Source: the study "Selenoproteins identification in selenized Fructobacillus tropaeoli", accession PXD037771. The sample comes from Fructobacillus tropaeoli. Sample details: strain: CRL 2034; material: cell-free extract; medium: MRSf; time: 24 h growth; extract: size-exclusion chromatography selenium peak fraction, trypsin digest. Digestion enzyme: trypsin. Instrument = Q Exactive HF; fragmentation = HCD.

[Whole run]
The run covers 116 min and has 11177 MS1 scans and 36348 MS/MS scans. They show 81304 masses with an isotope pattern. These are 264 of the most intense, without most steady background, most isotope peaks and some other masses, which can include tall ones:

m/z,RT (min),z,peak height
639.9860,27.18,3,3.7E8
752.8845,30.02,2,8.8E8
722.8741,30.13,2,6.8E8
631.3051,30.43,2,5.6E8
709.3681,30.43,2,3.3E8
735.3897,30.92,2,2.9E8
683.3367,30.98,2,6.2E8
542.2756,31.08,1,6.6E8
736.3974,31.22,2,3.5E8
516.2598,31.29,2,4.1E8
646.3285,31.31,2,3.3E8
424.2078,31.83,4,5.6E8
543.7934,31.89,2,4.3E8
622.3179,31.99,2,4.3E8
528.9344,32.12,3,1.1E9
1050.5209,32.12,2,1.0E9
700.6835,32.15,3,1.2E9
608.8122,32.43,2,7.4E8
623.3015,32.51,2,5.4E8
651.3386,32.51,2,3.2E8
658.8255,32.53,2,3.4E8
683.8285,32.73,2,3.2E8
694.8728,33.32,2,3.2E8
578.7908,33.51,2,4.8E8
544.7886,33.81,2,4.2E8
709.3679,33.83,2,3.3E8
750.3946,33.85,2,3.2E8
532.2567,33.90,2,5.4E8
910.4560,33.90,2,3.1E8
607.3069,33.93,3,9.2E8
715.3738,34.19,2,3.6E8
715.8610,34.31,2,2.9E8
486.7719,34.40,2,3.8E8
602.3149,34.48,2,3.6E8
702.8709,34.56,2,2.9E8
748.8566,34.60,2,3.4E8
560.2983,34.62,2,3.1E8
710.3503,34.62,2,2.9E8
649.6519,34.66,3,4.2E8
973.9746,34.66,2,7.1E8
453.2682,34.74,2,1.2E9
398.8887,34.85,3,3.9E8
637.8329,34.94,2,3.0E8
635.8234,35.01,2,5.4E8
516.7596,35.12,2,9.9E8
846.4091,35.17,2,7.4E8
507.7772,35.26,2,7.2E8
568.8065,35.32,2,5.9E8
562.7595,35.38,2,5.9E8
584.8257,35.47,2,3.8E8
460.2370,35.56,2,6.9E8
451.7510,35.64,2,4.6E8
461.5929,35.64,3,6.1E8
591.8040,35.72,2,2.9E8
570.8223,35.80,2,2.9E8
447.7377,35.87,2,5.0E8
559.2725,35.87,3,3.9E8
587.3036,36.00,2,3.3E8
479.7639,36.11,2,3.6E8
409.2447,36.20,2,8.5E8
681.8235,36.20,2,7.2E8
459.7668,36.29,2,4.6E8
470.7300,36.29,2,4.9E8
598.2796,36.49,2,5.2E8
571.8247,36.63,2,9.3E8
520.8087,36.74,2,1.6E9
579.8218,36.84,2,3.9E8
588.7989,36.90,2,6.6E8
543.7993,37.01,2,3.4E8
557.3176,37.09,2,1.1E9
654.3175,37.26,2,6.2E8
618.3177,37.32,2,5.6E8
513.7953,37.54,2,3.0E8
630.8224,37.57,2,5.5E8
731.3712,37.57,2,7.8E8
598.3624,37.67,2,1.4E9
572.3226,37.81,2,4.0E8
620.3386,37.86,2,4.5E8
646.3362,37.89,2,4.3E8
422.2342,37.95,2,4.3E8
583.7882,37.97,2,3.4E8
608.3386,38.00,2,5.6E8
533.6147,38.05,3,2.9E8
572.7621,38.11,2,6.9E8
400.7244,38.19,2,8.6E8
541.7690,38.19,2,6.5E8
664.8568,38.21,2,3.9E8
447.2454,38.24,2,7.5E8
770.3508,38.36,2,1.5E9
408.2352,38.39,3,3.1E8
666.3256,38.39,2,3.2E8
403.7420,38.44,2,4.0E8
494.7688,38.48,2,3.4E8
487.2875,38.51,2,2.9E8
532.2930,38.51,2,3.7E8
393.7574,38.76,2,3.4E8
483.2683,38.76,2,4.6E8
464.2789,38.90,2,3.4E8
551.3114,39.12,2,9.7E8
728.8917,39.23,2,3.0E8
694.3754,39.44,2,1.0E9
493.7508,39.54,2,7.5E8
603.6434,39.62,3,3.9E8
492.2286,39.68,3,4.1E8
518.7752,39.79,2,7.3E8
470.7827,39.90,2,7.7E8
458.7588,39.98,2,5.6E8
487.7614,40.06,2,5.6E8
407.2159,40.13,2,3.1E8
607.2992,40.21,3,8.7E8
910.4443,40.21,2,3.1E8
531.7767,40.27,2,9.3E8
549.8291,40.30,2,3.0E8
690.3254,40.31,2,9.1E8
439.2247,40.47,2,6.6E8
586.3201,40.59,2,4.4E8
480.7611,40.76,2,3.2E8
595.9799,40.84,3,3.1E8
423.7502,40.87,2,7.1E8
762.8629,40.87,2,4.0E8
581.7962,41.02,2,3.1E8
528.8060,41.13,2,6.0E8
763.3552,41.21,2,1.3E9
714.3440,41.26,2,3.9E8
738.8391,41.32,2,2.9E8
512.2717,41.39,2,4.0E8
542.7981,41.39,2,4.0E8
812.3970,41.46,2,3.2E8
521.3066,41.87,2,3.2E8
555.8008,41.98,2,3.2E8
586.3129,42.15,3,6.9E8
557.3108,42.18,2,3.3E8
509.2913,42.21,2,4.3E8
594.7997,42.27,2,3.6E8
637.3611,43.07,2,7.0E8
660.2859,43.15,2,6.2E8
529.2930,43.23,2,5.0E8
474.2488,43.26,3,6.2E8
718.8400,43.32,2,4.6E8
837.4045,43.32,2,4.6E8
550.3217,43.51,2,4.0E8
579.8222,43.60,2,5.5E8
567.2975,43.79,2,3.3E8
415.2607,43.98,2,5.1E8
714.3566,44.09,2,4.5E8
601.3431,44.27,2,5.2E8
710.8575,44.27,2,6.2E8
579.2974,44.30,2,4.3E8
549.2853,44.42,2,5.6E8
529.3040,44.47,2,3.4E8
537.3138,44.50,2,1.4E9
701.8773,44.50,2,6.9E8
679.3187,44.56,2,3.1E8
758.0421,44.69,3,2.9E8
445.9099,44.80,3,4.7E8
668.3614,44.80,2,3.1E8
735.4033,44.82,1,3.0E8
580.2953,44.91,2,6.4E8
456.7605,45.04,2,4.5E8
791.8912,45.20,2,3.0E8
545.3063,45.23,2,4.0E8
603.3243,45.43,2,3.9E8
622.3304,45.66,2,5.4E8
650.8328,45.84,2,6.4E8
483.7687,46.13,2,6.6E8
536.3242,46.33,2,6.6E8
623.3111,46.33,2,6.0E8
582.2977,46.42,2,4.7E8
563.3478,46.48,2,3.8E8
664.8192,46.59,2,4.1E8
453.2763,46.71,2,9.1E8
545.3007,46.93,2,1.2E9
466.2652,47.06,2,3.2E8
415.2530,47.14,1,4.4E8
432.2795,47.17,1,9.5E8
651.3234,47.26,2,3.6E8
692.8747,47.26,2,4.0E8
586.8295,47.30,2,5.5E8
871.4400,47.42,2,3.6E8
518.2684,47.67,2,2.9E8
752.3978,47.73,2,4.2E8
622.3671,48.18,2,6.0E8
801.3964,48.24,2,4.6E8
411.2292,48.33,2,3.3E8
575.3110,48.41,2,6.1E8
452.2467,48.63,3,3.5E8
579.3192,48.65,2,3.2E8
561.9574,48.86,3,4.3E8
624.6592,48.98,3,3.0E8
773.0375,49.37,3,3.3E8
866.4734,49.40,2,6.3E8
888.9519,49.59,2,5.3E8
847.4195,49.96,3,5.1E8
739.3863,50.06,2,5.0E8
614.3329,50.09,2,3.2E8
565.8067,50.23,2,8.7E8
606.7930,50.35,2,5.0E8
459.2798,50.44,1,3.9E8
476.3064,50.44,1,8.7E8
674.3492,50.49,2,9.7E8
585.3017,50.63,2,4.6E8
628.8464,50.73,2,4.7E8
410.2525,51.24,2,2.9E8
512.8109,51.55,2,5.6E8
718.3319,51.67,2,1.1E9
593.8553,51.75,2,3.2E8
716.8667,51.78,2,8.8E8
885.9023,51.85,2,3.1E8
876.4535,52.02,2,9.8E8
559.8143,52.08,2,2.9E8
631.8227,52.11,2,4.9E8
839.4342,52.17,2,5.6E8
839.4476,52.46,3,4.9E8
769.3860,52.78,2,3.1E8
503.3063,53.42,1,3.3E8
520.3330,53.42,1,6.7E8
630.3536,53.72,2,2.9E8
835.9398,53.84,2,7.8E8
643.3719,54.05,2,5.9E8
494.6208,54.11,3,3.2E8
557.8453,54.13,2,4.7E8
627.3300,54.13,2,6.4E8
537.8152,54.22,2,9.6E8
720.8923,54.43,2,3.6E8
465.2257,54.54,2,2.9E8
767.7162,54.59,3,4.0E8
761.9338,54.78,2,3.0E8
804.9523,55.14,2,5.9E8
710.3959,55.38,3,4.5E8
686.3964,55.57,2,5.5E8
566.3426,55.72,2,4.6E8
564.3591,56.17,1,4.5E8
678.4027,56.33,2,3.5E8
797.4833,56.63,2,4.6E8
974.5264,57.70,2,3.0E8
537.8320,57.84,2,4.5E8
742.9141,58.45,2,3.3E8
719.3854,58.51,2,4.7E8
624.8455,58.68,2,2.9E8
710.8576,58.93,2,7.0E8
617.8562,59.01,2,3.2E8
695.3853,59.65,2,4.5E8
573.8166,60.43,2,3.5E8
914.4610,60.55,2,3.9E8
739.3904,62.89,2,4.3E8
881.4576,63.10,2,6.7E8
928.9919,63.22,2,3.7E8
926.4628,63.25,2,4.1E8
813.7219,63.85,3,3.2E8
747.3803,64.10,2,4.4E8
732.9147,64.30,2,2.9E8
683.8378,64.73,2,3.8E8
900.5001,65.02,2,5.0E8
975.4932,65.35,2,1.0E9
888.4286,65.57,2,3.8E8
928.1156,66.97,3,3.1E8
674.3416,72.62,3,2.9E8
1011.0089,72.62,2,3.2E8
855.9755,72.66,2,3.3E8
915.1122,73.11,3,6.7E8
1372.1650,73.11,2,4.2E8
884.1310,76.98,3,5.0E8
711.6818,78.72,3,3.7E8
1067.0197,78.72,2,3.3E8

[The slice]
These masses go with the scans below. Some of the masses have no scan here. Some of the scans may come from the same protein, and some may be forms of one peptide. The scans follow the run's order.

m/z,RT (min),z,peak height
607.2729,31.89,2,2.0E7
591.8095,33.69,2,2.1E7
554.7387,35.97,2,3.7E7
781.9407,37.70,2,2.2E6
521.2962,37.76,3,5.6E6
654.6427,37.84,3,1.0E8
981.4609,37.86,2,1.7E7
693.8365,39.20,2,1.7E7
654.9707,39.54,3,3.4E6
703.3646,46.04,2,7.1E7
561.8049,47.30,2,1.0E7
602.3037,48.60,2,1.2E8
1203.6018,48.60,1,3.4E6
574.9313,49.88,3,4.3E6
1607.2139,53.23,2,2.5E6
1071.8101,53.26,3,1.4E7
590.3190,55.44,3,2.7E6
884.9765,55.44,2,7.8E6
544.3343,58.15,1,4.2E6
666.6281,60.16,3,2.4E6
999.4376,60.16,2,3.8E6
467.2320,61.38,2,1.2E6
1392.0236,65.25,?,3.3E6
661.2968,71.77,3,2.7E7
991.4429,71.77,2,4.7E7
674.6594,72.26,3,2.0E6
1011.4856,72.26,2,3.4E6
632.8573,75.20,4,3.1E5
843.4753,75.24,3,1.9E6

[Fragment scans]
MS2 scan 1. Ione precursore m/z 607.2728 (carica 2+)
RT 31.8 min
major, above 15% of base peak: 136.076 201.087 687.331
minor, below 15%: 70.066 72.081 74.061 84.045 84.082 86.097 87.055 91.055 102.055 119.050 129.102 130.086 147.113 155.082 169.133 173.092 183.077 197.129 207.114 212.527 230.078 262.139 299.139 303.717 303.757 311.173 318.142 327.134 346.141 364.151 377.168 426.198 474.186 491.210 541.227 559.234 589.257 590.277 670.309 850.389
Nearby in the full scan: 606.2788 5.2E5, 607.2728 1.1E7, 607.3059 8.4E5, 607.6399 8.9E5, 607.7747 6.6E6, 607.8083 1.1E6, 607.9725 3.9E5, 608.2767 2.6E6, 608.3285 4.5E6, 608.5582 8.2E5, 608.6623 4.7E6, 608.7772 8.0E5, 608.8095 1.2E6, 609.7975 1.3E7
Best candidate: EAYYPVNDDK
Estimated confidence: almost certain, 99%
From: UDP-galactopyranose mutase (Glf) (R53137_KAKDMLNK_00475, A0ABM9MQX2)
Peaks accounted for: 136.076 (immonium Y), 687.331 (y6), 201.087 (b2), 173.092 (a2), 491.210 (y4), 299.139 (int YY-28), 364.151 (b3), 262.139 (y2), 70.066 (immonium P), 169.133 (int PV-28), 183.077 (b2-18), 426.198 (int PVND), 541.227 (int PVNDD), 197.129 (int PV), 346.141 (b3-18), 72.081 (immonium V), 147.113 (y1), 129.102 (y1-18), 84.082 (immonium K-17), 311.173 (int PVN), 102.055 (a1), 590.277 (y5), 474.186 (y4-17), 377.168 (y3), 84.045 (immonium E-18), 327.134 (int YY), 130.086 (y1-17), 670.309 (y6-17), 850.389 (y7), 230.078 (int ND), 87.055 (immonium N)

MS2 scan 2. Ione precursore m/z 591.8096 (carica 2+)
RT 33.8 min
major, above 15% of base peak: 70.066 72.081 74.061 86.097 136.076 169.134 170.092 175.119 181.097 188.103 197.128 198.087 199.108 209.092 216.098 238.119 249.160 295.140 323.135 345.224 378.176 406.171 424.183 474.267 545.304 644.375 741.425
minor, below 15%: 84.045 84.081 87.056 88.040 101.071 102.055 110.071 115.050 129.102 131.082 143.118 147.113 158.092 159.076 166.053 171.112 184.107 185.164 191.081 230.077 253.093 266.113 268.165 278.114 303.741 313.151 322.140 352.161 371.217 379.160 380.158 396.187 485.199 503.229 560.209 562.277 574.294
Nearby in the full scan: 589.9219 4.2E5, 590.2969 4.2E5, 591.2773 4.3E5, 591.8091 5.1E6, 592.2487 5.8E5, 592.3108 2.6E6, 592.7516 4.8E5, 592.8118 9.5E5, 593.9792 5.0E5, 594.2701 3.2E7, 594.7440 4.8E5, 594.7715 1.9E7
Best candidate: EPGGTPVAEGIR
Estimated confidence: almost certain, 99%
From: Thymidylate kinase (tmk, A0A3F3HCI9)
Peaks accounted for: 741.425 (y7), 86.097 (immonium L/I), 70.066 (immonium P), 545.304 (y5), 209.092 (b2-18), 198.087 (int GGT-18), 216.098 (int GGT), 345.224 (y3), 424.183 (b5-18), 169.134 (int PV-28), 72.081 (immonium V), 74.061 (immonium T), 175.119 (y1), 323.135 (b4-18), 474.267 (y4), 644.375 (y6), 197.128 (int PV), 199.108 (a2), 371.217 (y7(2+)), 159.076 (int GT), 84.045 (immonium E-18), 115.050 (int GG), 87.056 (int GG-28), 313.151 (int PGGT), 102.055 (a1), 171.112 (int VA), 268.165 (int PVA), 266.113 (b3-18), 158.092 (y1-17), 143.118 (int VA-28), 131.082 (int GT-28)

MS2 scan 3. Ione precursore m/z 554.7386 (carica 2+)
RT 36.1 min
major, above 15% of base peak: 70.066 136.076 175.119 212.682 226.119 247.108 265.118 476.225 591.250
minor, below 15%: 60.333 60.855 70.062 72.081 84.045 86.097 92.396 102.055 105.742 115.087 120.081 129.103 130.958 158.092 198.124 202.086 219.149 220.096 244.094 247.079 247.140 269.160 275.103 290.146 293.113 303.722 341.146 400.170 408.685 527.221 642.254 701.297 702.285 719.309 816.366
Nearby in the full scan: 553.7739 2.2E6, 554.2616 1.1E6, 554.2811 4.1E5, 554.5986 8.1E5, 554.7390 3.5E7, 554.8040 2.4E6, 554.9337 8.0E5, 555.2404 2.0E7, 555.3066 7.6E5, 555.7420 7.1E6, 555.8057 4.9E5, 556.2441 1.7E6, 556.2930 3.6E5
Best candidate: EYPQDWDR
Estimated confidence: almost certain, 99%
From: UDP-galactopyranose mutase (Glf) (R53137_KAKDMLNK_00475, A0ABM9MQX2)
Peaks accounted for: 70.066 (immonium P), 265.118 (a2), 136.076 (immonium Y), 175.119 (y1), 591.250 (y4), 226.119 (int PQ), 476.225 (y3), 719.309 (y5), 408.685 (y6(2+)), 341.146 (int PQD), 816.366 (y6), 198.124 (int PQ-28), 702.285 (y5-17), 102.055 (a1), 293.113 (b2), 400.170 (y6-17(2+)), 275.103 (b2-18), 290.146 (y2), 84.045 (immonium E-18), 158.092 (y1-17), 701.297 (y5-18), 642.254 (int PQDWD), 527.221 (int PQDW), 244.094 (int QD)

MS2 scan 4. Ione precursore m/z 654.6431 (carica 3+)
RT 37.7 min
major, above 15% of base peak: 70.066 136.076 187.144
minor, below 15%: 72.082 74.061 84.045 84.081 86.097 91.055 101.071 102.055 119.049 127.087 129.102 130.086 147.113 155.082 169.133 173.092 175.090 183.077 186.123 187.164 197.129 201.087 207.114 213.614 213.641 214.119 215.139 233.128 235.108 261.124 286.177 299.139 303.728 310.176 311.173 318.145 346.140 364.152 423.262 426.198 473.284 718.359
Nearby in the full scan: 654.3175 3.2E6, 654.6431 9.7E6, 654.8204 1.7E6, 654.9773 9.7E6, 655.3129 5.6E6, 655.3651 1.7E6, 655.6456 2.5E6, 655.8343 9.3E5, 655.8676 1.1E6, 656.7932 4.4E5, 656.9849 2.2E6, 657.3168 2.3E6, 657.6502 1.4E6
Against scan 1, the neutral mass is about 748.38 Da heavier. Recurring here: that scan's b2, b3 and y1.
Best candidate: EAYYPVNDDKNTELYK
Estimated confidence: highly likely, 90%
From: UDP-galactopyranose mutase (Glf) (R53137_KAKDMLNK_00475, A0ABM9MQX2)
Peaks accounted for: 136.076 (immonium Y), 70.066 (immonium P), 169.133 (int PV-28), 173.092 (a2), 201.087 (b2), 147.113 (y1), 310.176 (y2), 197.129 (int PV), 129.102 (y1-18), 102.055 (a1), 86.097 (immonium L/I), 183.077 (b2-18), 130.086 (y1-17), 84.081 (immonium K-17), 346.140 (b3-18), 72.082 (immonium V), 311.173 (int PVN), 364.152 (b3), 84.045 (immonium E-18), 423.262 (y3), 718.359 (y12(2+)), 426.198 (int PVND), 235.108 (int AY), 261.124 (int YP), 74.061 (y1(2+)), 186.123 (int VN-28), 214.119 (int VN), 233.128 (int YP-28), 207.114 (int AY-28)

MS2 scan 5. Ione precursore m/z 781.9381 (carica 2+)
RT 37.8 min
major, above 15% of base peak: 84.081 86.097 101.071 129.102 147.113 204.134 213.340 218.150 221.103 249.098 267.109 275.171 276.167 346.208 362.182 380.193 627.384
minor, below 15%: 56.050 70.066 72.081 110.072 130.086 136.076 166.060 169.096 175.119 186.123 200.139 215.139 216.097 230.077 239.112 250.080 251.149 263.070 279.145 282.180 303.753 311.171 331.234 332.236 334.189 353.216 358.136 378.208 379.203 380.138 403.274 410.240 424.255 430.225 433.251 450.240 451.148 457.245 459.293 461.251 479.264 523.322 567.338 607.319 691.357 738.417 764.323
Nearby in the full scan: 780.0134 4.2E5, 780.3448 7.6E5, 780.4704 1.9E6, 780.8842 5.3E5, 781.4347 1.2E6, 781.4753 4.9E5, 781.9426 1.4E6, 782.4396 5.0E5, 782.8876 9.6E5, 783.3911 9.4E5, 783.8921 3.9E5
Best candidate: EHLVQTVQPAIAAGK via the M+1 peak
Estimated confidence: almost certain, 99%
From: Thymidylate kinase (tmk, A0A3F3HCI9)
Peaks accounted for: 267.109 (b2), 380.193 (b3), 249.098 (b2-18), 362.182 (b3-18), 86.097 (immonium L/I), 346.208 (y4), 627.384 (y7), 204.134 (y2), 275.171 (y3), 129.102 (y1-18), 147.113 (y1), 101.071 (immonium Q), 84.081 (immonium K-17), 479.264 (b4), 70.066 (immonium P), 72.081 (immonium V), 110.072 (immonium H), 461.251 (b4-18), 353.216 (int PAIA), 130.086 (y1-17), 459.293 (y5), 607.319 (b5), 186.123 (y2-18), 251.149 (int HL), 169.096 (int PA), 282.180 (int PAI), 424.255 (int PAIAA), 738.417 (y8-17), 239.112 (a2), 410.240 (int QPAI)

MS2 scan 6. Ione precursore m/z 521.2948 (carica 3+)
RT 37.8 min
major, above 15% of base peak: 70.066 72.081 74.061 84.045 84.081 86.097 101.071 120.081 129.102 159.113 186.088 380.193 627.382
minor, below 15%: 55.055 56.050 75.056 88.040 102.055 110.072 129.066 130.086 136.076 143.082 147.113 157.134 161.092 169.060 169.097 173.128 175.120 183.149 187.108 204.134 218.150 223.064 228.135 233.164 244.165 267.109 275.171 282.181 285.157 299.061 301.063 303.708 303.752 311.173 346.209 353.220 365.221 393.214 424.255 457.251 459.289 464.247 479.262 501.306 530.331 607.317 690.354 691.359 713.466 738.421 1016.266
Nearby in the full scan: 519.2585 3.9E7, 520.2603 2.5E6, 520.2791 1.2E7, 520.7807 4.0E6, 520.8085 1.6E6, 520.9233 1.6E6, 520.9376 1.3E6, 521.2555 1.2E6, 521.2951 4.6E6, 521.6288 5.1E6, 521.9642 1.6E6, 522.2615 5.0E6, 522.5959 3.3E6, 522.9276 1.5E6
Best candidate: EHLVQTVQPAIAAGK
Estimated confidence: almost certain, 99%
From: Thymidylate kinase (tmk, A0A3F3HCI9)
Peaks accounted for: 72.081 (immonium V), 86.097 (immonium L/I), 84.045 (immonium E-18), 101.071 (immonium Q), 74.061 (y1(2+)), 70.066 (immonium P), 84.081 (immonium K-17), 627.382 (y7), 129.102 (y1-18), 380.193 (b3), 110.072 (immonium H), 346.209 (y4), 147.113 (y1), 187.108 (y2-17), 267.109 (b2), 479.262 (b4), 130.086 (y1-17), 690.354 (b6-18), 102.055 (a1), 275.171 (y3), 204.134 (y2), 169.097 (int PA), 282.181 (int PAI), 143.082 (int AA), 353.220 (int PAIA), 607.317 (b5), 530.331 (y6), 424.255 (int PAIAA), 738.421 (y8-17), 228.135 (int VQ), 129.066 (int AG), 459.289 (y5)

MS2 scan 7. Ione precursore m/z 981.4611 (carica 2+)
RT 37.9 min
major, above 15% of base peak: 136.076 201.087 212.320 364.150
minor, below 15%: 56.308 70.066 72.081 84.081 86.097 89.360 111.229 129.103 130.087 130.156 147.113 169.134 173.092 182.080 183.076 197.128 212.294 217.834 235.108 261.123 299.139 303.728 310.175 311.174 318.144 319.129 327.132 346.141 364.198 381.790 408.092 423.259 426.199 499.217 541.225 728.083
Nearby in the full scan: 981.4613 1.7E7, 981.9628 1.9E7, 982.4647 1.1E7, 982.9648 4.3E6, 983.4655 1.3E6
Same neutral mass as scan 4, in a different charge state and at about the same time. Shared peaks include that scan's b2, b3, y1, y2 and y3.
Best candidate: EAYYPVNDDKNTELYK
Estimated confidence: highly likely, 90%
From: UDP-galactopyranose mutase (Glf) (R53137_KAKDMLNK_00475, A0ABM9MQX2)
Peaks accounted for: 136.076 (immonium Y), 364.150 (b3), 201.087 (b2), 346.141 (b3-18), 310.175 (y2), 299.139 (int YY-28), 147.113 (y1), 169.134 (int PV-28), 70.066 (immonium P), 129.103 (y1-18), 84.081 (immonium K-17), 173.092 (a2), 197.128 (int PV), 423.259 (y3), 311.174 (int PVN), 86.097 (immonium L/I), 183.076 (b2-18), 327.132 (int YY), 130.087 (y1-17), 426.199 (int PVND), 261.123 (int YP), 541.225 (int PVNDD), 72.081 (immonium V), 235.108 (int AY)

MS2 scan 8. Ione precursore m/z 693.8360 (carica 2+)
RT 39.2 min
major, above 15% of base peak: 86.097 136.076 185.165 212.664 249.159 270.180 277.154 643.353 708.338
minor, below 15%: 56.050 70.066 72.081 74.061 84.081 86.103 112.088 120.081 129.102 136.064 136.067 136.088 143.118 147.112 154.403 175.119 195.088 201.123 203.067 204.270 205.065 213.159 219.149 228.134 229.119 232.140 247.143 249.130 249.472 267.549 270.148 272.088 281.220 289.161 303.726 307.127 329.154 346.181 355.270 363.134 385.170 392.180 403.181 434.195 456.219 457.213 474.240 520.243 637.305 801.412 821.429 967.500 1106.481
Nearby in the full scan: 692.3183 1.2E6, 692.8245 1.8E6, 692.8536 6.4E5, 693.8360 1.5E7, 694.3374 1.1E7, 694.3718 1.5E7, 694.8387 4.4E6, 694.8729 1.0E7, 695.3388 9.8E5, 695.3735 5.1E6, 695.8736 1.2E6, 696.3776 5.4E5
Best candidate: YLDSSLAYQGGGR
Estimated confidence: almost certain, 99%
From: Thymidylate kinase (tmk, A0A3F3HCI9)
Peaks accounted for: 136.076 (immonium Y), 249.159 (a2), 86.097 (immonium L/I), 277.154 (b2), 708.338 (y7), 637.305 (y6), 346.181 (y4), 392.180 (b3), 474.240 (y5), 175.119 (y1), 289.161 (y3), 821.429 (y8), 457.213 (y5-17), 403.181 (int LDSS), 203.067 (int DS), 201.123 (int SL), 229.119 (int LD), 112.088 (immonium R-17), 232.140 (y2), 329.154 (y4-17)

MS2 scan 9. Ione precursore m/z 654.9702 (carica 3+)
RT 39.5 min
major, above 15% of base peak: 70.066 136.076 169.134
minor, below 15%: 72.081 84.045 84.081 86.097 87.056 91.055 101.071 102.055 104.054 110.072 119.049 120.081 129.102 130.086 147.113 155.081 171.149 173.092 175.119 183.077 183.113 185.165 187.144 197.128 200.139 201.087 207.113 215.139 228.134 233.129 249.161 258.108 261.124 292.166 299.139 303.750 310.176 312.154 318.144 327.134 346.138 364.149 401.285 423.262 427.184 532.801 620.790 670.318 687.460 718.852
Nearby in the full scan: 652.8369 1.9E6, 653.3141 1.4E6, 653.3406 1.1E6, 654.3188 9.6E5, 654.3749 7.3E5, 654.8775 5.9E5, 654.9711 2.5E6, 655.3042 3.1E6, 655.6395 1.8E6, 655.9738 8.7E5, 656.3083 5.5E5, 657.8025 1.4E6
Best candidate: EAYYPVNDDKN[+0.9840]TELYK
Estimated confidence: about even, 45%
Close rivals: EAYYPVN[+0.9840]DDKNTELYK (about even, 45%)
From: UDP-galactopyranose mutase (Glf) (R53137_KAKDMLNK_00475, A0ABM9MQX2)
Peaks accounted for, taking the likeliest candidate: 136.076 (immonium Y), 70.066 (immonium P), 169.134 (int PV-28), 173.092 (a2), 201.087 (b2), 86.097 (immonium L/I), 147.113 (y1), 197.128 (int PV), 299.139 (int YY-28), 129.102 (y1-18), 72.081 (immonium V), 310.176 (y2), 183.077 (b2-18), 84.081 (immonium K-17), 102.055 (a1), 130.086 (y1-17), 84.045 (immonium E-18), 346.138 (b3-18), 364.149 (b3), 718.852 (y12(2+)), 261.124 (int YP), 620.790 (y10(2+)), 423.262 (y3), 233.129 (int YP-28), 87.056 (immonium N), 327.134 (int YY), 670.318 (y11(2+)), 292.166 (y2-18)

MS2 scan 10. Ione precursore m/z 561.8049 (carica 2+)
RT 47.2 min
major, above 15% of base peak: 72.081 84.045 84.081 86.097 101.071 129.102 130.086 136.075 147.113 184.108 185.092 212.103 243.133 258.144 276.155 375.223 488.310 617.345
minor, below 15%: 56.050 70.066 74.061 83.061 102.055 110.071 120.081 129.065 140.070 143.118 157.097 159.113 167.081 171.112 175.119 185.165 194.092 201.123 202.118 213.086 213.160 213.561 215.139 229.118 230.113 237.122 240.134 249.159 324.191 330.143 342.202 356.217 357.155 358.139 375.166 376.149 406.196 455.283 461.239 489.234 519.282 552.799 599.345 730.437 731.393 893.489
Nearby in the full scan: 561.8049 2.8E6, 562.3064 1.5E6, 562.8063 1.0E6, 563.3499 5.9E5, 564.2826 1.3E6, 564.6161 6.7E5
Best candidate: QTYLELVEK
Estimated confidence: almost certain, 99%
From: Thymidylate kinase (tmk, A0A3F3HCI9)
Peaks accounted for: 136.075 (immonium Y), 86.097 (immonium L/I), 72.081 (immonium V), 147.113 (y1), 258.144 (y2-18), 276.155 (y2), 129.102 (y1-18), 130.086 (y1-17), 375.223 (y3), 488.310 (y4), 84.045 (immonium E-18), 101.071 (a1), 617.345 (y5), 212.103 (b2-18), 243.133 (int LE), 84.081 (immonium K-17), 102.055 (immonium E), 730.437 (y6), 230.113 (b2), 406.196 (int YLE), 552.799 (parent-18(2+)), 202.118 (a2), 213.086 (b2-17), 356.217 (int LEL), 375.166 (b3-18), 489.234 (b4-17), 599.345 (y5-18), 342.202 (int ELV), 376.149 (b3-17), 74.061 (immonium T), 229.118 (int VE), 215.139 (int LE-28), 185.165 (int LV-28), 213.160 (int LV), 519.282 (int YLEL), 324.191 (int ELV-18), 893.489 (y7), 201.123 (int VE-28), 455.283 (int LELV)

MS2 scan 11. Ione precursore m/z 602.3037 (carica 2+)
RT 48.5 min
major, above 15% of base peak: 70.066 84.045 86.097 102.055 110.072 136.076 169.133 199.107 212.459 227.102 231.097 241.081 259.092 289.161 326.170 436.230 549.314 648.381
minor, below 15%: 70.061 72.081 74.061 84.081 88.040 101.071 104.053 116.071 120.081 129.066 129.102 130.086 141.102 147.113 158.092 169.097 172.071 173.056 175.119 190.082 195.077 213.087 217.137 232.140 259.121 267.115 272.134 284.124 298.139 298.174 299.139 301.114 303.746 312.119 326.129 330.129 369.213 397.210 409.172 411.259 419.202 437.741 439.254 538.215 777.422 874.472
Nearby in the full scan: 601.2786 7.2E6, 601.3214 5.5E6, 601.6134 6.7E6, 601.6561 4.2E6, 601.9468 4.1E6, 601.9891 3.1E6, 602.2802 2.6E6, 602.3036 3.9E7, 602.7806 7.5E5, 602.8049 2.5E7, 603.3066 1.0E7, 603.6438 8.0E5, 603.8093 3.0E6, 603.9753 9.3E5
Best candidate: EEAPEVLFGGR
Estimated confidence: almost certain, 99%
From: UDP-galactopyranose mutase (Glf) (R53137_KAKDMLNK_00475, A0ABM9MQX2)
Peaks accounted for: 70.066 (immonium P), 227.102 (int PE), 436.230 (y4), 549.314 (y5), 259.092 (b2), 648.381 (y6), 241.081 (b2-18), 231.097 (a2), 86.097 (immonium L/I), 326.170 (int PEV), 289.161 (y3), 199.107 (int PE-28), 84.045 (immonium E-18), 102.055 (a1), 437.741 (y8(2+)), 874.472 (y8), 312.119 (b3-18), 72.081 (immonium V), 120.081 (immonium F), 298.139 (int EAP), 439.254 (int PEVL), 169.097 (int AP), 777.422 (y7), 141.102 (int AP-28), 175.119 (y1), 538.215 (b5-18), 409.172 (b4-18), 419.202 (y4-17), 330.129 (b3), 272.134 (y3-17), 232.140 (y2), 158.092 (y1-17), 397.210 (int APEV)

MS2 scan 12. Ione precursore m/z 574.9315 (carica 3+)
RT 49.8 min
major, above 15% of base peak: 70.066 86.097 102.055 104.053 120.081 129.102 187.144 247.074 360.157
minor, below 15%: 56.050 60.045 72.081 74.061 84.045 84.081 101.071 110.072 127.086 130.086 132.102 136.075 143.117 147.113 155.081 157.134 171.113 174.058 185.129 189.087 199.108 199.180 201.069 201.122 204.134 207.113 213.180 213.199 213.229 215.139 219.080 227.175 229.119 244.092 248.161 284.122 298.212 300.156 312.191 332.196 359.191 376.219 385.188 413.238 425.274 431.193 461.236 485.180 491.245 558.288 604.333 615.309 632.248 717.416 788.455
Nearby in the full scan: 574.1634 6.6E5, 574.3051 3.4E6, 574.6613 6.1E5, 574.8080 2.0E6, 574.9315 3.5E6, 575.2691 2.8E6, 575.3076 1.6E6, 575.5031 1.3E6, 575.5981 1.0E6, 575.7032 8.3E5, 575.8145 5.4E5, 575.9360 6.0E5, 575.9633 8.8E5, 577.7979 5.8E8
Best candidate: SEMHFLSFEGPEGAGK
Estimated confidence: almost certain, 98%
From: Thymidylate kinase (tmk, A0A3F3HCI9)
Peaks accounted for: 86.097 (immonium L/I), 120.081 (immonium F), 104.053 (immonium M), 70.066 (immonium P), 129.102 (y1-18), 102.055 (immonium E), 110.072 (immonium H), 84.045 (immonium E-18), 84.081 (immonium K-17), 615.309 (y7), 332.196 (y4), 147.113 (y1), 74.061 (y1(2+)), 201.122 (int LS), 558.288 (y6), 204.134 (y2), 284.122 (int EGP), 60.045 (a1), 130.086 (y1-17), 461.236 (y5), 632.248 (b5), 155.081 (int GP), 127.086 (int GP-28), 485.180 (b4), 189.087 (a2)
Probable second peptide in the scan: MDLALIDQTK (2+, m/z 574.31): 247.074 (b2), 248.161 (y2), 360.157 (b3), 376.219 (y3), 431.193 (b4), 491.245 (y4), 604.333 (y5), 717.416 (y6), 788.455 (y7)

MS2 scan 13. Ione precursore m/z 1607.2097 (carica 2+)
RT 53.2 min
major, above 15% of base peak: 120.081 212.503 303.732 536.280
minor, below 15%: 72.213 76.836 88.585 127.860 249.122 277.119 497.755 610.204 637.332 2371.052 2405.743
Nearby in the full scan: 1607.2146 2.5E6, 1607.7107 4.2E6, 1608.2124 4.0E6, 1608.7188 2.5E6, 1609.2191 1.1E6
Best candidate: FESETIDSDNYQGNAVINYTDAETPYTR
Estimated confidence: about even, 60%
From: UDP-galactopyranose mutase (Glf) (R53137_KAKDMLNK_00475, A0ABM9MQX2), if the peptide is right
Peaks accounted for: 536.280 (y4), 120.081 (immonium F), 277.119 (b2), 637.332 (y5), 249.122 (a2)

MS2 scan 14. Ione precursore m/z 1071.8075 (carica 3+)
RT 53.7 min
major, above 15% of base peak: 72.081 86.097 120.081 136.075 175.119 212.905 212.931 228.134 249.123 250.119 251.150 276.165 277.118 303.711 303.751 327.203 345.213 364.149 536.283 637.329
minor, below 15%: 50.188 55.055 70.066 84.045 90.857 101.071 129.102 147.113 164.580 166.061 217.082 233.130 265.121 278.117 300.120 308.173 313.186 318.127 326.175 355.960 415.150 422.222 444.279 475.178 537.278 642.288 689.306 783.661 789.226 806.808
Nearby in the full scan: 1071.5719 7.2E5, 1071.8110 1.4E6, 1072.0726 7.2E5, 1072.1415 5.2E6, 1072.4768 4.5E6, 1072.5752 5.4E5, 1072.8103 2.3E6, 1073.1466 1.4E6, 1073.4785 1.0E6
Best candidate: FESETIDSDNYQGNAVINYTDAETPYTR
Estimated confidence: about even, 60%
From: UDP-galactopyranose mutase (Glf) (R53137_KAKDMLNK_00475, A0ABM9MQX2), if the peptide is right
Peaks accounted for: 86.097 (immonium L/I), 536.283 (y4), 72.081 (immonium V), 136.075 (immonium Y), 120.081 (immonium F), 277.118 (b2), 637.329 (y5), 249.123 (a2), 228.134 (int IN), 327.203 (int VIN), 175.119 (y1), 276.165 (y2), 364.149 (b3), 217.082 (int ES), 300.120 (int SET-18), 84.045 (immonium E-18), 475.178 (b4-18), 689.306 (b6-18), 318.127 (int SET), 101.071 (immonium Q), 70.066 (immonium P)

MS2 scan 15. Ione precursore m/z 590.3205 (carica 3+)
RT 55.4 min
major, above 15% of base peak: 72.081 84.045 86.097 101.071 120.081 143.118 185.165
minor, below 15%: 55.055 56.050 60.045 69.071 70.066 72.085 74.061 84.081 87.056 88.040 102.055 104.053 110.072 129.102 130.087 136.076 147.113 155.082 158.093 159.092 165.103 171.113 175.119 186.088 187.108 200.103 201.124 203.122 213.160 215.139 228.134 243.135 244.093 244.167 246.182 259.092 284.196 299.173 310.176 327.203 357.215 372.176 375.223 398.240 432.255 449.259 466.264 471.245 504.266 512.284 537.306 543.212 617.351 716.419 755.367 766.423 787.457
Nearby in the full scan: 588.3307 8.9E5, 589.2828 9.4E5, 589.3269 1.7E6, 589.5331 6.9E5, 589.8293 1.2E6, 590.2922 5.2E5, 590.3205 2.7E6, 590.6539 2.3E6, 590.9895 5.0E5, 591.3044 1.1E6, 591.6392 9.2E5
Best candidate: LVNANQDVQAVIEEVK
Estimated confidence: almost certain, 99%
From: Thymidylate kinase (tmk, A0A3F3HCI9)
Peaks accounted for: 86.097 (immonium L/I), 72.081 (immonium V), 185.165 (a2), 143.118 (int AV-28), 101.071 (immonium Q), 84.045 (immonium E-18), 213.160 (b2), 171.113 (int AV), 147.113 (y1), 129.102 (y1-18), 243.135 (int IE), 617.351 (y5), 246.182 (y2), 504.266 (y4), 327.203 (b3), 215.139 (int IE-28), 372.176 (int IEE), 84.081 (immonium K-17), 130.087 (y1-17), 398.240 (b4), 186.088 (int NA), 310.176 (b3-17), 471.245 (int VIEE), 88.040 (immonium D), 716.419 (y6), 787.457 (y7), 375.223 (y3), 87.056 (immonium N), 755.367 (b7), 357.215 (y3-18), 228.134 (int VQ), 102.055 (immonium E), 259.092 (int EE), 284.196 (int AVI), 299.173 (int VQA), 512.284 (b5), 244.093 (int QD), 158.093 (int NA-28), 200.103 (int QA), 74.061 (y1(2+)), 449.259 (y8-18(2+))

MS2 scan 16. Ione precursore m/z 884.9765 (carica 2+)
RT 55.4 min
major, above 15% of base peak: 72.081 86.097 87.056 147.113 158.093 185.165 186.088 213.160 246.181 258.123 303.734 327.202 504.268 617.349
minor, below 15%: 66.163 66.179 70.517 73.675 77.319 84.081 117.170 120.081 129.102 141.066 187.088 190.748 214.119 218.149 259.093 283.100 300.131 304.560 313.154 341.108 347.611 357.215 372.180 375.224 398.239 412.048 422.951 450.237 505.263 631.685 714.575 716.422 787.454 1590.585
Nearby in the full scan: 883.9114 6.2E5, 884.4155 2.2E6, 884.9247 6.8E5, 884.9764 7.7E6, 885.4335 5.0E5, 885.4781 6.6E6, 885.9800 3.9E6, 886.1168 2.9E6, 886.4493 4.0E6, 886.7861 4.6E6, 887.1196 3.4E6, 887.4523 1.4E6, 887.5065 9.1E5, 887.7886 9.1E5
The same neutral mass as scan 15, in a different charge state and at about the same time. Recurring here: that scan's b4, y1, y2, y3, y4, y5, y6 and y7.
Best candidate: LVNANQDVQAVIEEVK
Estimated confidence: almost certain, 99%
From: Thymidylate kinase (tmk, A0A3F3HCI9)
Peaks accounted for: 86.097 (immonium L/I), 185.165 (a2), 327.202 (b3), 72.081 (immonium V), 213.160 (b2), 186.088 (int NA), 246.181 (y2), 504.268 (y4), 617.349 (y5), 158.093 (int NA-28), 87.056 (immonium N), 147.113 (y1), 84.081 (immonium K-17), 375.224 (y3), 398.239 (b4), 300.131 (int NAN), 129.102 (y1-18), 716.422 (y6), 214.119 (int VN), 357.215 (y3-18), 787.454 (y7), 259.093 (int EE)

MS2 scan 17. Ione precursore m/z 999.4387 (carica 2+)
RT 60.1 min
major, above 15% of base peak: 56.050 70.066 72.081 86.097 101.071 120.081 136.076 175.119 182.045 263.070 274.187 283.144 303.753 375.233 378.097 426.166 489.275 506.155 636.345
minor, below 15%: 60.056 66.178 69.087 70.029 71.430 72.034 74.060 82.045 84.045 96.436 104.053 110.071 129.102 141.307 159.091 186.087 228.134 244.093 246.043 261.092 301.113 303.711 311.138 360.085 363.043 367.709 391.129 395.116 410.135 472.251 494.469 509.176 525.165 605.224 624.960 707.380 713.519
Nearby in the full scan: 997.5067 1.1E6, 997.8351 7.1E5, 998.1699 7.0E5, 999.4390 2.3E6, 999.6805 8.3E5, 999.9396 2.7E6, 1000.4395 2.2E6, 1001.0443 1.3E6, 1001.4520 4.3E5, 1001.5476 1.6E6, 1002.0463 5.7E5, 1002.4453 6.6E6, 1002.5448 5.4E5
Best candidate: YFDM[+15.9949]DQVFNDAFNTVR
Estimated confidence: almost certain, 99%
From: UDP-galactopyranose mutase (Glf) (R53137_KAKDMLNK_00475, A0ABM9MQX2)
Peaks accounted for: 136.076 (immonium Y), 120.081 (immonium F), 283.144 (a2), 175.119 (y1), 426.166 (b3), 263.070 (int DM[+15.9949]), 489.275 (y4), 378.097 (int DM[+15.9949]D), 101.071 (immonium Q), 274.187 (y2), 375.233 (y3), 506.155 (int DM[+15.9949]DQ), 636.345 (y5), 72.081 (immonium V), 707.380 (y6), 311.138 (b2), 84.045 (immonium Q-17), 228.134 (int QV), 391.129 (int M[+15.9949]DQ), 410.135 (int FDM[+15.9949]), 244.093 (int DQ), 301.113 (int NDA), 472.251 (y4-17), 104.053 (immonium M), 525.165 (int FDM[+15.9949]D), 74.060 (immonium T)

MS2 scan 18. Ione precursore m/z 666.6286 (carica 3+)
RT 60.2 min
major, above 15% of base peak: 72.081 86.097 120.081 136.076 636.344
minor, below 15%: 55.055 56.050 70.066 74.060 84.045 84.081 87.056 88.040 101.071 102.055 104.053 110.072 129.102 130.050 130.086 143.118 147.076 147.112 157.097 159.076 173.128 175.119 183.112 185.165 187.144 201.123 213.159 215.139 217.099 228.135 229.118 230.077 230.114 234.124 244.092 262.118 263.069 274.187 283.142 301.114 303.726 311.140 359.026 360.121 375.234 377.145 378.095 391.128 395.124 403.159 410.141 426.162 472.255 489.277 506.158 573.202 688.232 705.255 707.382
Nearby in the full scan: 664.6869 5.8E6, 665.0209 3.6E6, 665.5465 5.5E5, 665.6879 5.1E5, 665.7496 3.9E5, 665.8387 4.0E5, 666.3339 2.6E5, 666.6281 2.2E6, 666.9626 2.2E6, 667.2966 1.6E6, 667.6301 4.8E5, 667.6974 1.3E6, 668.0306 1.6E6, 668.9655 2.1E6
Same neutral mass as scan 17, in a different charge state and at about the same time. Shared peaks include that scan's b2, b3, y1, y2, y3, y4, y5 and y6.
Best candidate: YFDM[+15.9949]DQVFNDAFNTVR
Estimated confidence: almost certain, 99%
From: UDP-galactopyranose mutase (Glf) (R53137_KAKDMLNK_00475, A0ABM9MQX2)
Peaks accounted for: 120.081 (immonium F), 72.081 (immonium V), 136.076 (immonium Y), 636.344 (y5), 84.045 (immonium Q-17), 489.277 (y4), 175.119 (y1), 87.056 (immonium N), 283.142 (a2), 262.118 (int FN), 707.382 (y6), 230.077 (int ND), 375.234 (y3), 101.071 (immonium Q), 377.145 (int FND), 263.069 (int DM[+15.9949]), 201.123 (int TV), 88.040 (immonium D), 274.187 (y2), 378.095 (int DM[+15.9949]D), 472.255 (y4-17), 426.162 (b3), 244.092 (int DQ), 301.114 (int NDA), 228.135 (int QV), 391.128 (int M[+15.9949]DQ), 688.232 (b5), 183.112 (int TV-18), 74.060 (immonium T), 173.128 (int TV-28), 573.202 (b4), 311.140 (b2), 506.158 (int DM[+15.9949]DQ), 104.053 (immonium M), 234.124 (int FN-28), 410.141 (int FDM[+15.9949])

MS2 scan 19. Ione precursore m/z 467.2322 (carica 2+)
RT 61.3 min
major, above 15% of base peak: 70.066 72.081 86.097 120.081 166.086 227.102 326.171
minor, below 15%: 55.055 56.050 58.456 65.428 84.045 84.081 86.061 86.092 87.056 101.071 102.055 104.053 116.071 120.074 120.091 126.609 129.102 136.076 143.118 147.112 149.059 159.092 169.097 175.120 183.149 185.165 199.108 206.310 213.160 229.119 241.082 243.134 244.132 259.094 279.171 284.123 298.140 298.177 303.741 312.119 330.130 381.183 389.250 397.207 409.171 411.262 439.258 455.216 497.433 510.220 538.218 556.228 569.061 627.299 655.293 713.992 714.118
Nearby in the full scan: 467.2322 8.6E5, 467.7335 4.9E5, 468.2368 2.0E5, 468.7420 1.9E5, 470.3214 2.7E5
Relative to scan 11, the neutral mass is about 270.14 Da lighter. Recurring here: that scan's b2 and b3. Shifted by that mass: scan 11's y4 to 166.086 (y1 here), y5 to 279.171 (y2 here).
Best candidate: EEAPEVLF
Estimated confidence: highly likely, 95%
From: UDP-galactopyranose mutase (Glf) (R53137_KAKDMLNK_00475, A0ABM9MQX2)
Peaks accounted for: 86.097 (immonium L/I), 120.081 (immonium F), 166.086 (y1), 227.102 (int PE), 72.081 (immonium V), 326.171 (int PEV), 70.066 (immonium P), 279.171 (y2), 298.140 (int EAP), 84.045 (immonium E-18), 199.108 (int PE-28), 330.130 (b3), 102.055 (a1), 556.228 (b5), 229.119 (int EV), 655.293 (b6), 241.082 (b2-18), 409.171 (b4-18), 397.207 (int APEV), 259.094 (b2), 213.160 (int VL), 169.097 (int AP), 627.299 (a6), 312.119 (b3-18), 439.258 (int PEVL), 185.165 (int VL-28), 538.218 (b5-18)

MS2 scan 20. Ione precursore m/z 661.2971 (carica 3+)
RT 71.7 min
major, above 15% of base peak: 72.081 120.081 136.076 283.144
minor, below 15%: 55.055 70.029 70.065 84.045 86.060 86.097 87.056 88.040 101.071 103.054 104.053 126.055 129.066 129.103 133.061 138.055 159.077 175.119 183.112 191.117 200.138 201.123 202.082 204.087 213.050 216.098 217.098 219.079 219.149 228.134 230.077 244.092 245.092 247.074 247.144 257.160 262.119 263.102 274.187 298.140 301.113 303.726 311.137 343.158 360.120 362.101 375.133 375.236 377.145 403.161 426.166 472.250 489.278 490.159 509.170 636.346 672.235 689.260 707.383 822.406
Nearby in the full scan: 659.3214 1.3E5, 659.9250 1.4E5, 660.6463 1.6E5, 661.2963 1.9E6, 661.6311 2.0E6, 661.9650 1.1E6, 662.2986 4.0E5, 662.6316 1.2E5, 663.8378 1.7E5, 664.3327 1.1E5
Compared with scan 17, the neutral mass is about 15.99 Da lighter. Shared peaks include scan 17's b2, b3, y1, y2, y3, y4, y5 and y6.
Best candidate: YFDMDQVFNDAFNTVR
Estimated confidence: almost certain, 99%
From: UDP-galactopyranose mutase (Glf) (R53137_KAKDMLNK_00475, A0ABM9MQX2)
Peaks accounted for: 120.081 (immonium F), 72.081 (immonium V), 136.076 (immonium Y), 283.144 (a2), 636.346 (y5), 489.278 (y4), 426.166 (b3), 84.045 (immonium Q-17), 175.119 (y1), 87.056 (immonium N), 244.092 (int DQ), 101.071 (immonium Q), 707.383 (y6), 262.119 (int FN), 230.077 (int ND), 311.137 (b2), 375.236 (y3), 377.145 (int FND), 247.074 (int DM), 88.040 (immonium D), 375.133 (int MDQ), 104.053 (immonium M), 274.187 (y2), 219.079 (int DM-28), 343.158 (int DQV), 490.159 (int DMDQ), 301.113 (int NDA), 228.134 (int QV), 472.250 (y4-17), 672.235 (b5), 219.149 (int VF-28), 362.101 (int DMD), 822.406 (y7), 202.082 (int ND-28), 247.144 (int VF), 263.102 (int FD), 183.112 (int TV-18), 509.170 (int FDMD), 201.123 (int TV), 257.160 (y2-17), 216.098 (int NT), 200.138 (int QV-28)

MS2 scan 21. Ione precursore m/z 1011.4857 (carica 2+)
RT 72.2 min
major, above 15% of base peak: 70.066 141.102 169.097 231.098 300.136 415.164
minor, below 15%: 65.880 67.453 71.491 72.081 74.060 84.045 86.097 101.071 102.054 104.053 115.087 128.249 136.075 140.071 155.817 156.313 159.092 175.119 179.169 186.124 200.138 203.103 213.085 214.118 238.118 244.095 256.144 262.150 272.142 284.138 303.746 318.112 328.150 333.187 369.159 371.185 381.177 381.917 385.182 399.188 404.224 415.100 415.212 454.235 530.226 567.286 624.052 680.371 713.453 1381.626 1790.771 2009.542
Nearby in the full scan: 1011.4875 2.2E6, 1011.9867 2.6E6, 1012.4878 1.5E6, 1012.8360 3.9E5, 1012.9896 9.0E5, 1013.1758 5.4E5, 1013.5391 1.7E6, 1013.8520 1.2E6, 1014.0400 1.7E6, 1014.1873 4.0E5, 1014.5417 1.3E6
Best candidate: TEPAMDPWTEALLYAASR
Estimated confidence: almost certain, 99%
From: Thymidylate kinase (tmk, A0A3F3HCI9)
Peaks accounted for: 415.164 (int PAMD), 70.066 (immonium P), 231.098 (b2), 300.136 (int PAM), 404.224 (y4), 203.103 (a2), 86.097 (immonium L/I), 399.188 (b4), 333.187 (y3), 567.286 (y5), 328.150 (b3), 159.092 (immonium W), 680.371 (y6), 381.177 (b4-18), 104.053 (immonium M), 318.112 (int AMD), 262.150 (y2), 136.075 (immonium Y), 175.119 (y1), 530.226 (b5), 102.054 (immonium E), 74.060 (a1), 213.085 (b2-18), 84.045 (immonium E-18)

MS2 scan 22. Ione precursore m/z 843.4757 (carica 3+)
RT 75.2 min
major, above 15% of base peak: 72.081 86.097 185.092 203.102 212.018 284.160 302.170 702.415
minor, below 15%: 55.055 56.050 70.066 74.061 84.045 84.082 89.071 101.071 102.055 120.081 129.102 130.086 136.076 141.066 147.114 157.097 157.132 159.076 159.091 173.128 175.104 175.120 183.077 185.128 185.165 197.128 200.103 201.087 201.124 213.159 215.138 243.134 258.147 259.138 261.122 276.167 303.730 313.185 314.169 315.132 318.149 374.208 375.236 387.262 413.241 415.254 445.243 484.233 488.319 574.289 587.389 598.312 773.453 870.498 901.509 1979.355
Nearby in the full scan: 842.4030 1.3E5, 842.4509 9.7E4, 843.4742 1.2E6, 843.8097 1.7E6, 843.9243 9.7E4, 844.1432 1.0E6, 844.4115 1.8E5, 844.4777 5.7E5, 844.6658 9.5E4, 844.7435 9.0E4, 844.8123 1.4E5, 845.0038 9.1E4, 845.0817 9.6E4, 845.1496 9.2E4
Best candidate: TTVIEAVRPYLAELAQADVLVTR
Estimated confidence: almost certain, 99%
From: Thymidylate kinase (tmk, A0A3F3HCI9)
Peaks accounted for: 86.097 (immonium L/I), 72.081 (immonium V), 284.160 (b3-18), 185.092 (b2-18), 203.102 (b2), 302.170 (b3), 702.415 (y6), 276.167 (y2), 773.453 (y7), 375.236 (y3), 488.319 (y4), 101.071 (immonium Q), 587.389 (y5), 70.066 (immonium P), 175.104 (a2), 200.103 (int AQ), 102.055 (immonium E), 185.128 (int LA), 213.159 (int VI), 84.045 (immonium E-18), 185.165 (int VI-28), 415.254 (b4), 201.087 (int EA), 574.289 (int PYLAE), 175.120 (y1), 314.169 (int IEA), 374.208 (int PYL), 215.138 (int IE-28), 201.124 (int TV), 136.076 (immonium Y), 74.061 (a1), 243.134 (int IE), 157.132 (int LA-28), 259.138 (y2-17), 261.122 (int PY), 387.262 (a4), 183.077 (int EA-18), 315.132 (int QAD), 445.243 (int PYLA), 901.509 (y8), 173.128 (int TV-28), 413.241 (int VIEA), 870.498 (b8), 313.185 (int LAQ)

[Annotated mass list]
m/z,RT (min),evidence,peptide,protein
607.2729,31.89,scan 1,EAYYPVNDDK,UDP-galactopyranose mutase (Glf) (A0ABM9MQX2)
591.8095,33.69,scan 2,EPGGTPVAEGIR,tmk
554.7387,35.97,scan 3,EYPQDWDR,UDP-galactopyranose mutase (Glf) (A0ABM9MQX2)
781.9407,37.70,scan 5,EHLVQTVQPAIAAGK via the M+1 peak,tmk
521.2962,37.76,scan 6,EHLVQTVQPAIAAGK,tmk
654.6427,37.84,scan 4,EAYYPVNDDKNTELYK,UDP-galactopyranose mutase (Glf) (A0ABM9MQX2)
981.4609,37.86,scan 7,EAYYPVNDDKNTELYK,UDP-galactopyranose mutase (Glf) (A0ABM9MQX2)
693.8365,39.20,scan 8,YLDSSLAYQGGGR,tmk
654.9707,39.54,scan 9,EAYYPVNDDKN[+0.9840]TELYK (site uncertain),UDP-galactopyranose mutase (Glf) (A0ABM9MQX2)
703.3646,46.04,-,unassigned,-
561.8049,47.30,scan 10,QTYLELVEK,tmk
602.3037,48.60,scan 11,EEAPEVLFGGR,UDP-galactopyranose mutase (Glf) (A0ABM9MQX2)
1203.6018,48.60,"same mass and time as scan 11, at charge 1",EEAPEVLFGGR,UDP-galactopyranose mutase (Glf) (A0ABM9MQX2)
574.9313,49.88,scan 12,SEMHFLSFEGPEGAGK,tmk
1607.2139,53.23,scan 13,FESETIDSDNYQGNAVINYTDAETPYTR (uncertain),"UDP-galactopyranose mutase (Glf) (A0ABM9MQX2), if the peptide is right"
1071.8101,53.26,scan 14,FESETIDSDNYQGNAVINYTDAETPYTR (uncertain),"UDP-galactopyranose mutase (Glf) (A0ABM9MQX2), if the peptide is right"
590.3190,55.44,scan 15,LVNANQDVQAVIEEVK,tmk
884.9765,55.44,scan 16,LVNANQDVQAVIEEVK,tmk
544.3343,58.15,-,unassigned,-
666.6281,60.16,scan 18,YFDM[+15.9949]DQVFNDAFNTVR,UDP-galactopyranose mutase (Glf) (A0ABM9MQX2)
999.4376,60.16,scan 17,YFDM[+15.9949]DQVFNDAFNTVR,UDP-galactopyranose mutase (Glf) (A0ABM9MQX2)
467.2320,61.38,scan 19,EEAPEVLF,UDP-galactopyranose mutase (Glf) (A0ABM9MQX2)
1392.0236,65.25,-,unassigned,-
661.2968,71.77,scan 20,YFDMDQVFNDAFNTVR,UDP-galactopyranose mutase (Glf) (A0ABM9MQX2)
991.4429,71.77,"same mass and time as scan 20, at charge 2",YFDMDQVFNDAFNTVR,UDP-galactopyranose mutase (Glf) (A0ABM9MQX2)
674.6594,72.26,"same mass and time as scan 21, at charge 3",TEPAMDPWTEALLYAASR,tmk
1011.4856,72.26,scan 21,TEPAMDPWTEALLYAASR,tmk
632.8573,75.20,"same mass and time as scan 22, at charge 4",TTVIEAVRPYLAELAQADVLVTR,tmk
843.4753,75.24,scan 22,TTVIEAVRPYLAELAQADVLVTR,tmk

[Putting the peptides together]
- Scans 1, 3, 4, 7, 9, 11, 17, 18, 19 and 20: 6 peptides of UDP-galactopyranose mutase (Glf) (R53137_KAKDMLNK_00475, A0ABM9MQX2). These scans cover residues 315-322, 325-340, 348-358 and 364-379 of its 396 residues. Scans 13 and 14 may belong here too.
- Scans 2, 5, 6, 8, 10, 12, 15, 16, 21 and 22: 8 peptides of Thymidylate kinase (tmk, A0A3F3HCI9). These scans cover residues 2-52, 59-76, 78-92, 99-111, 172-180 and 187-202 of its 210 residues.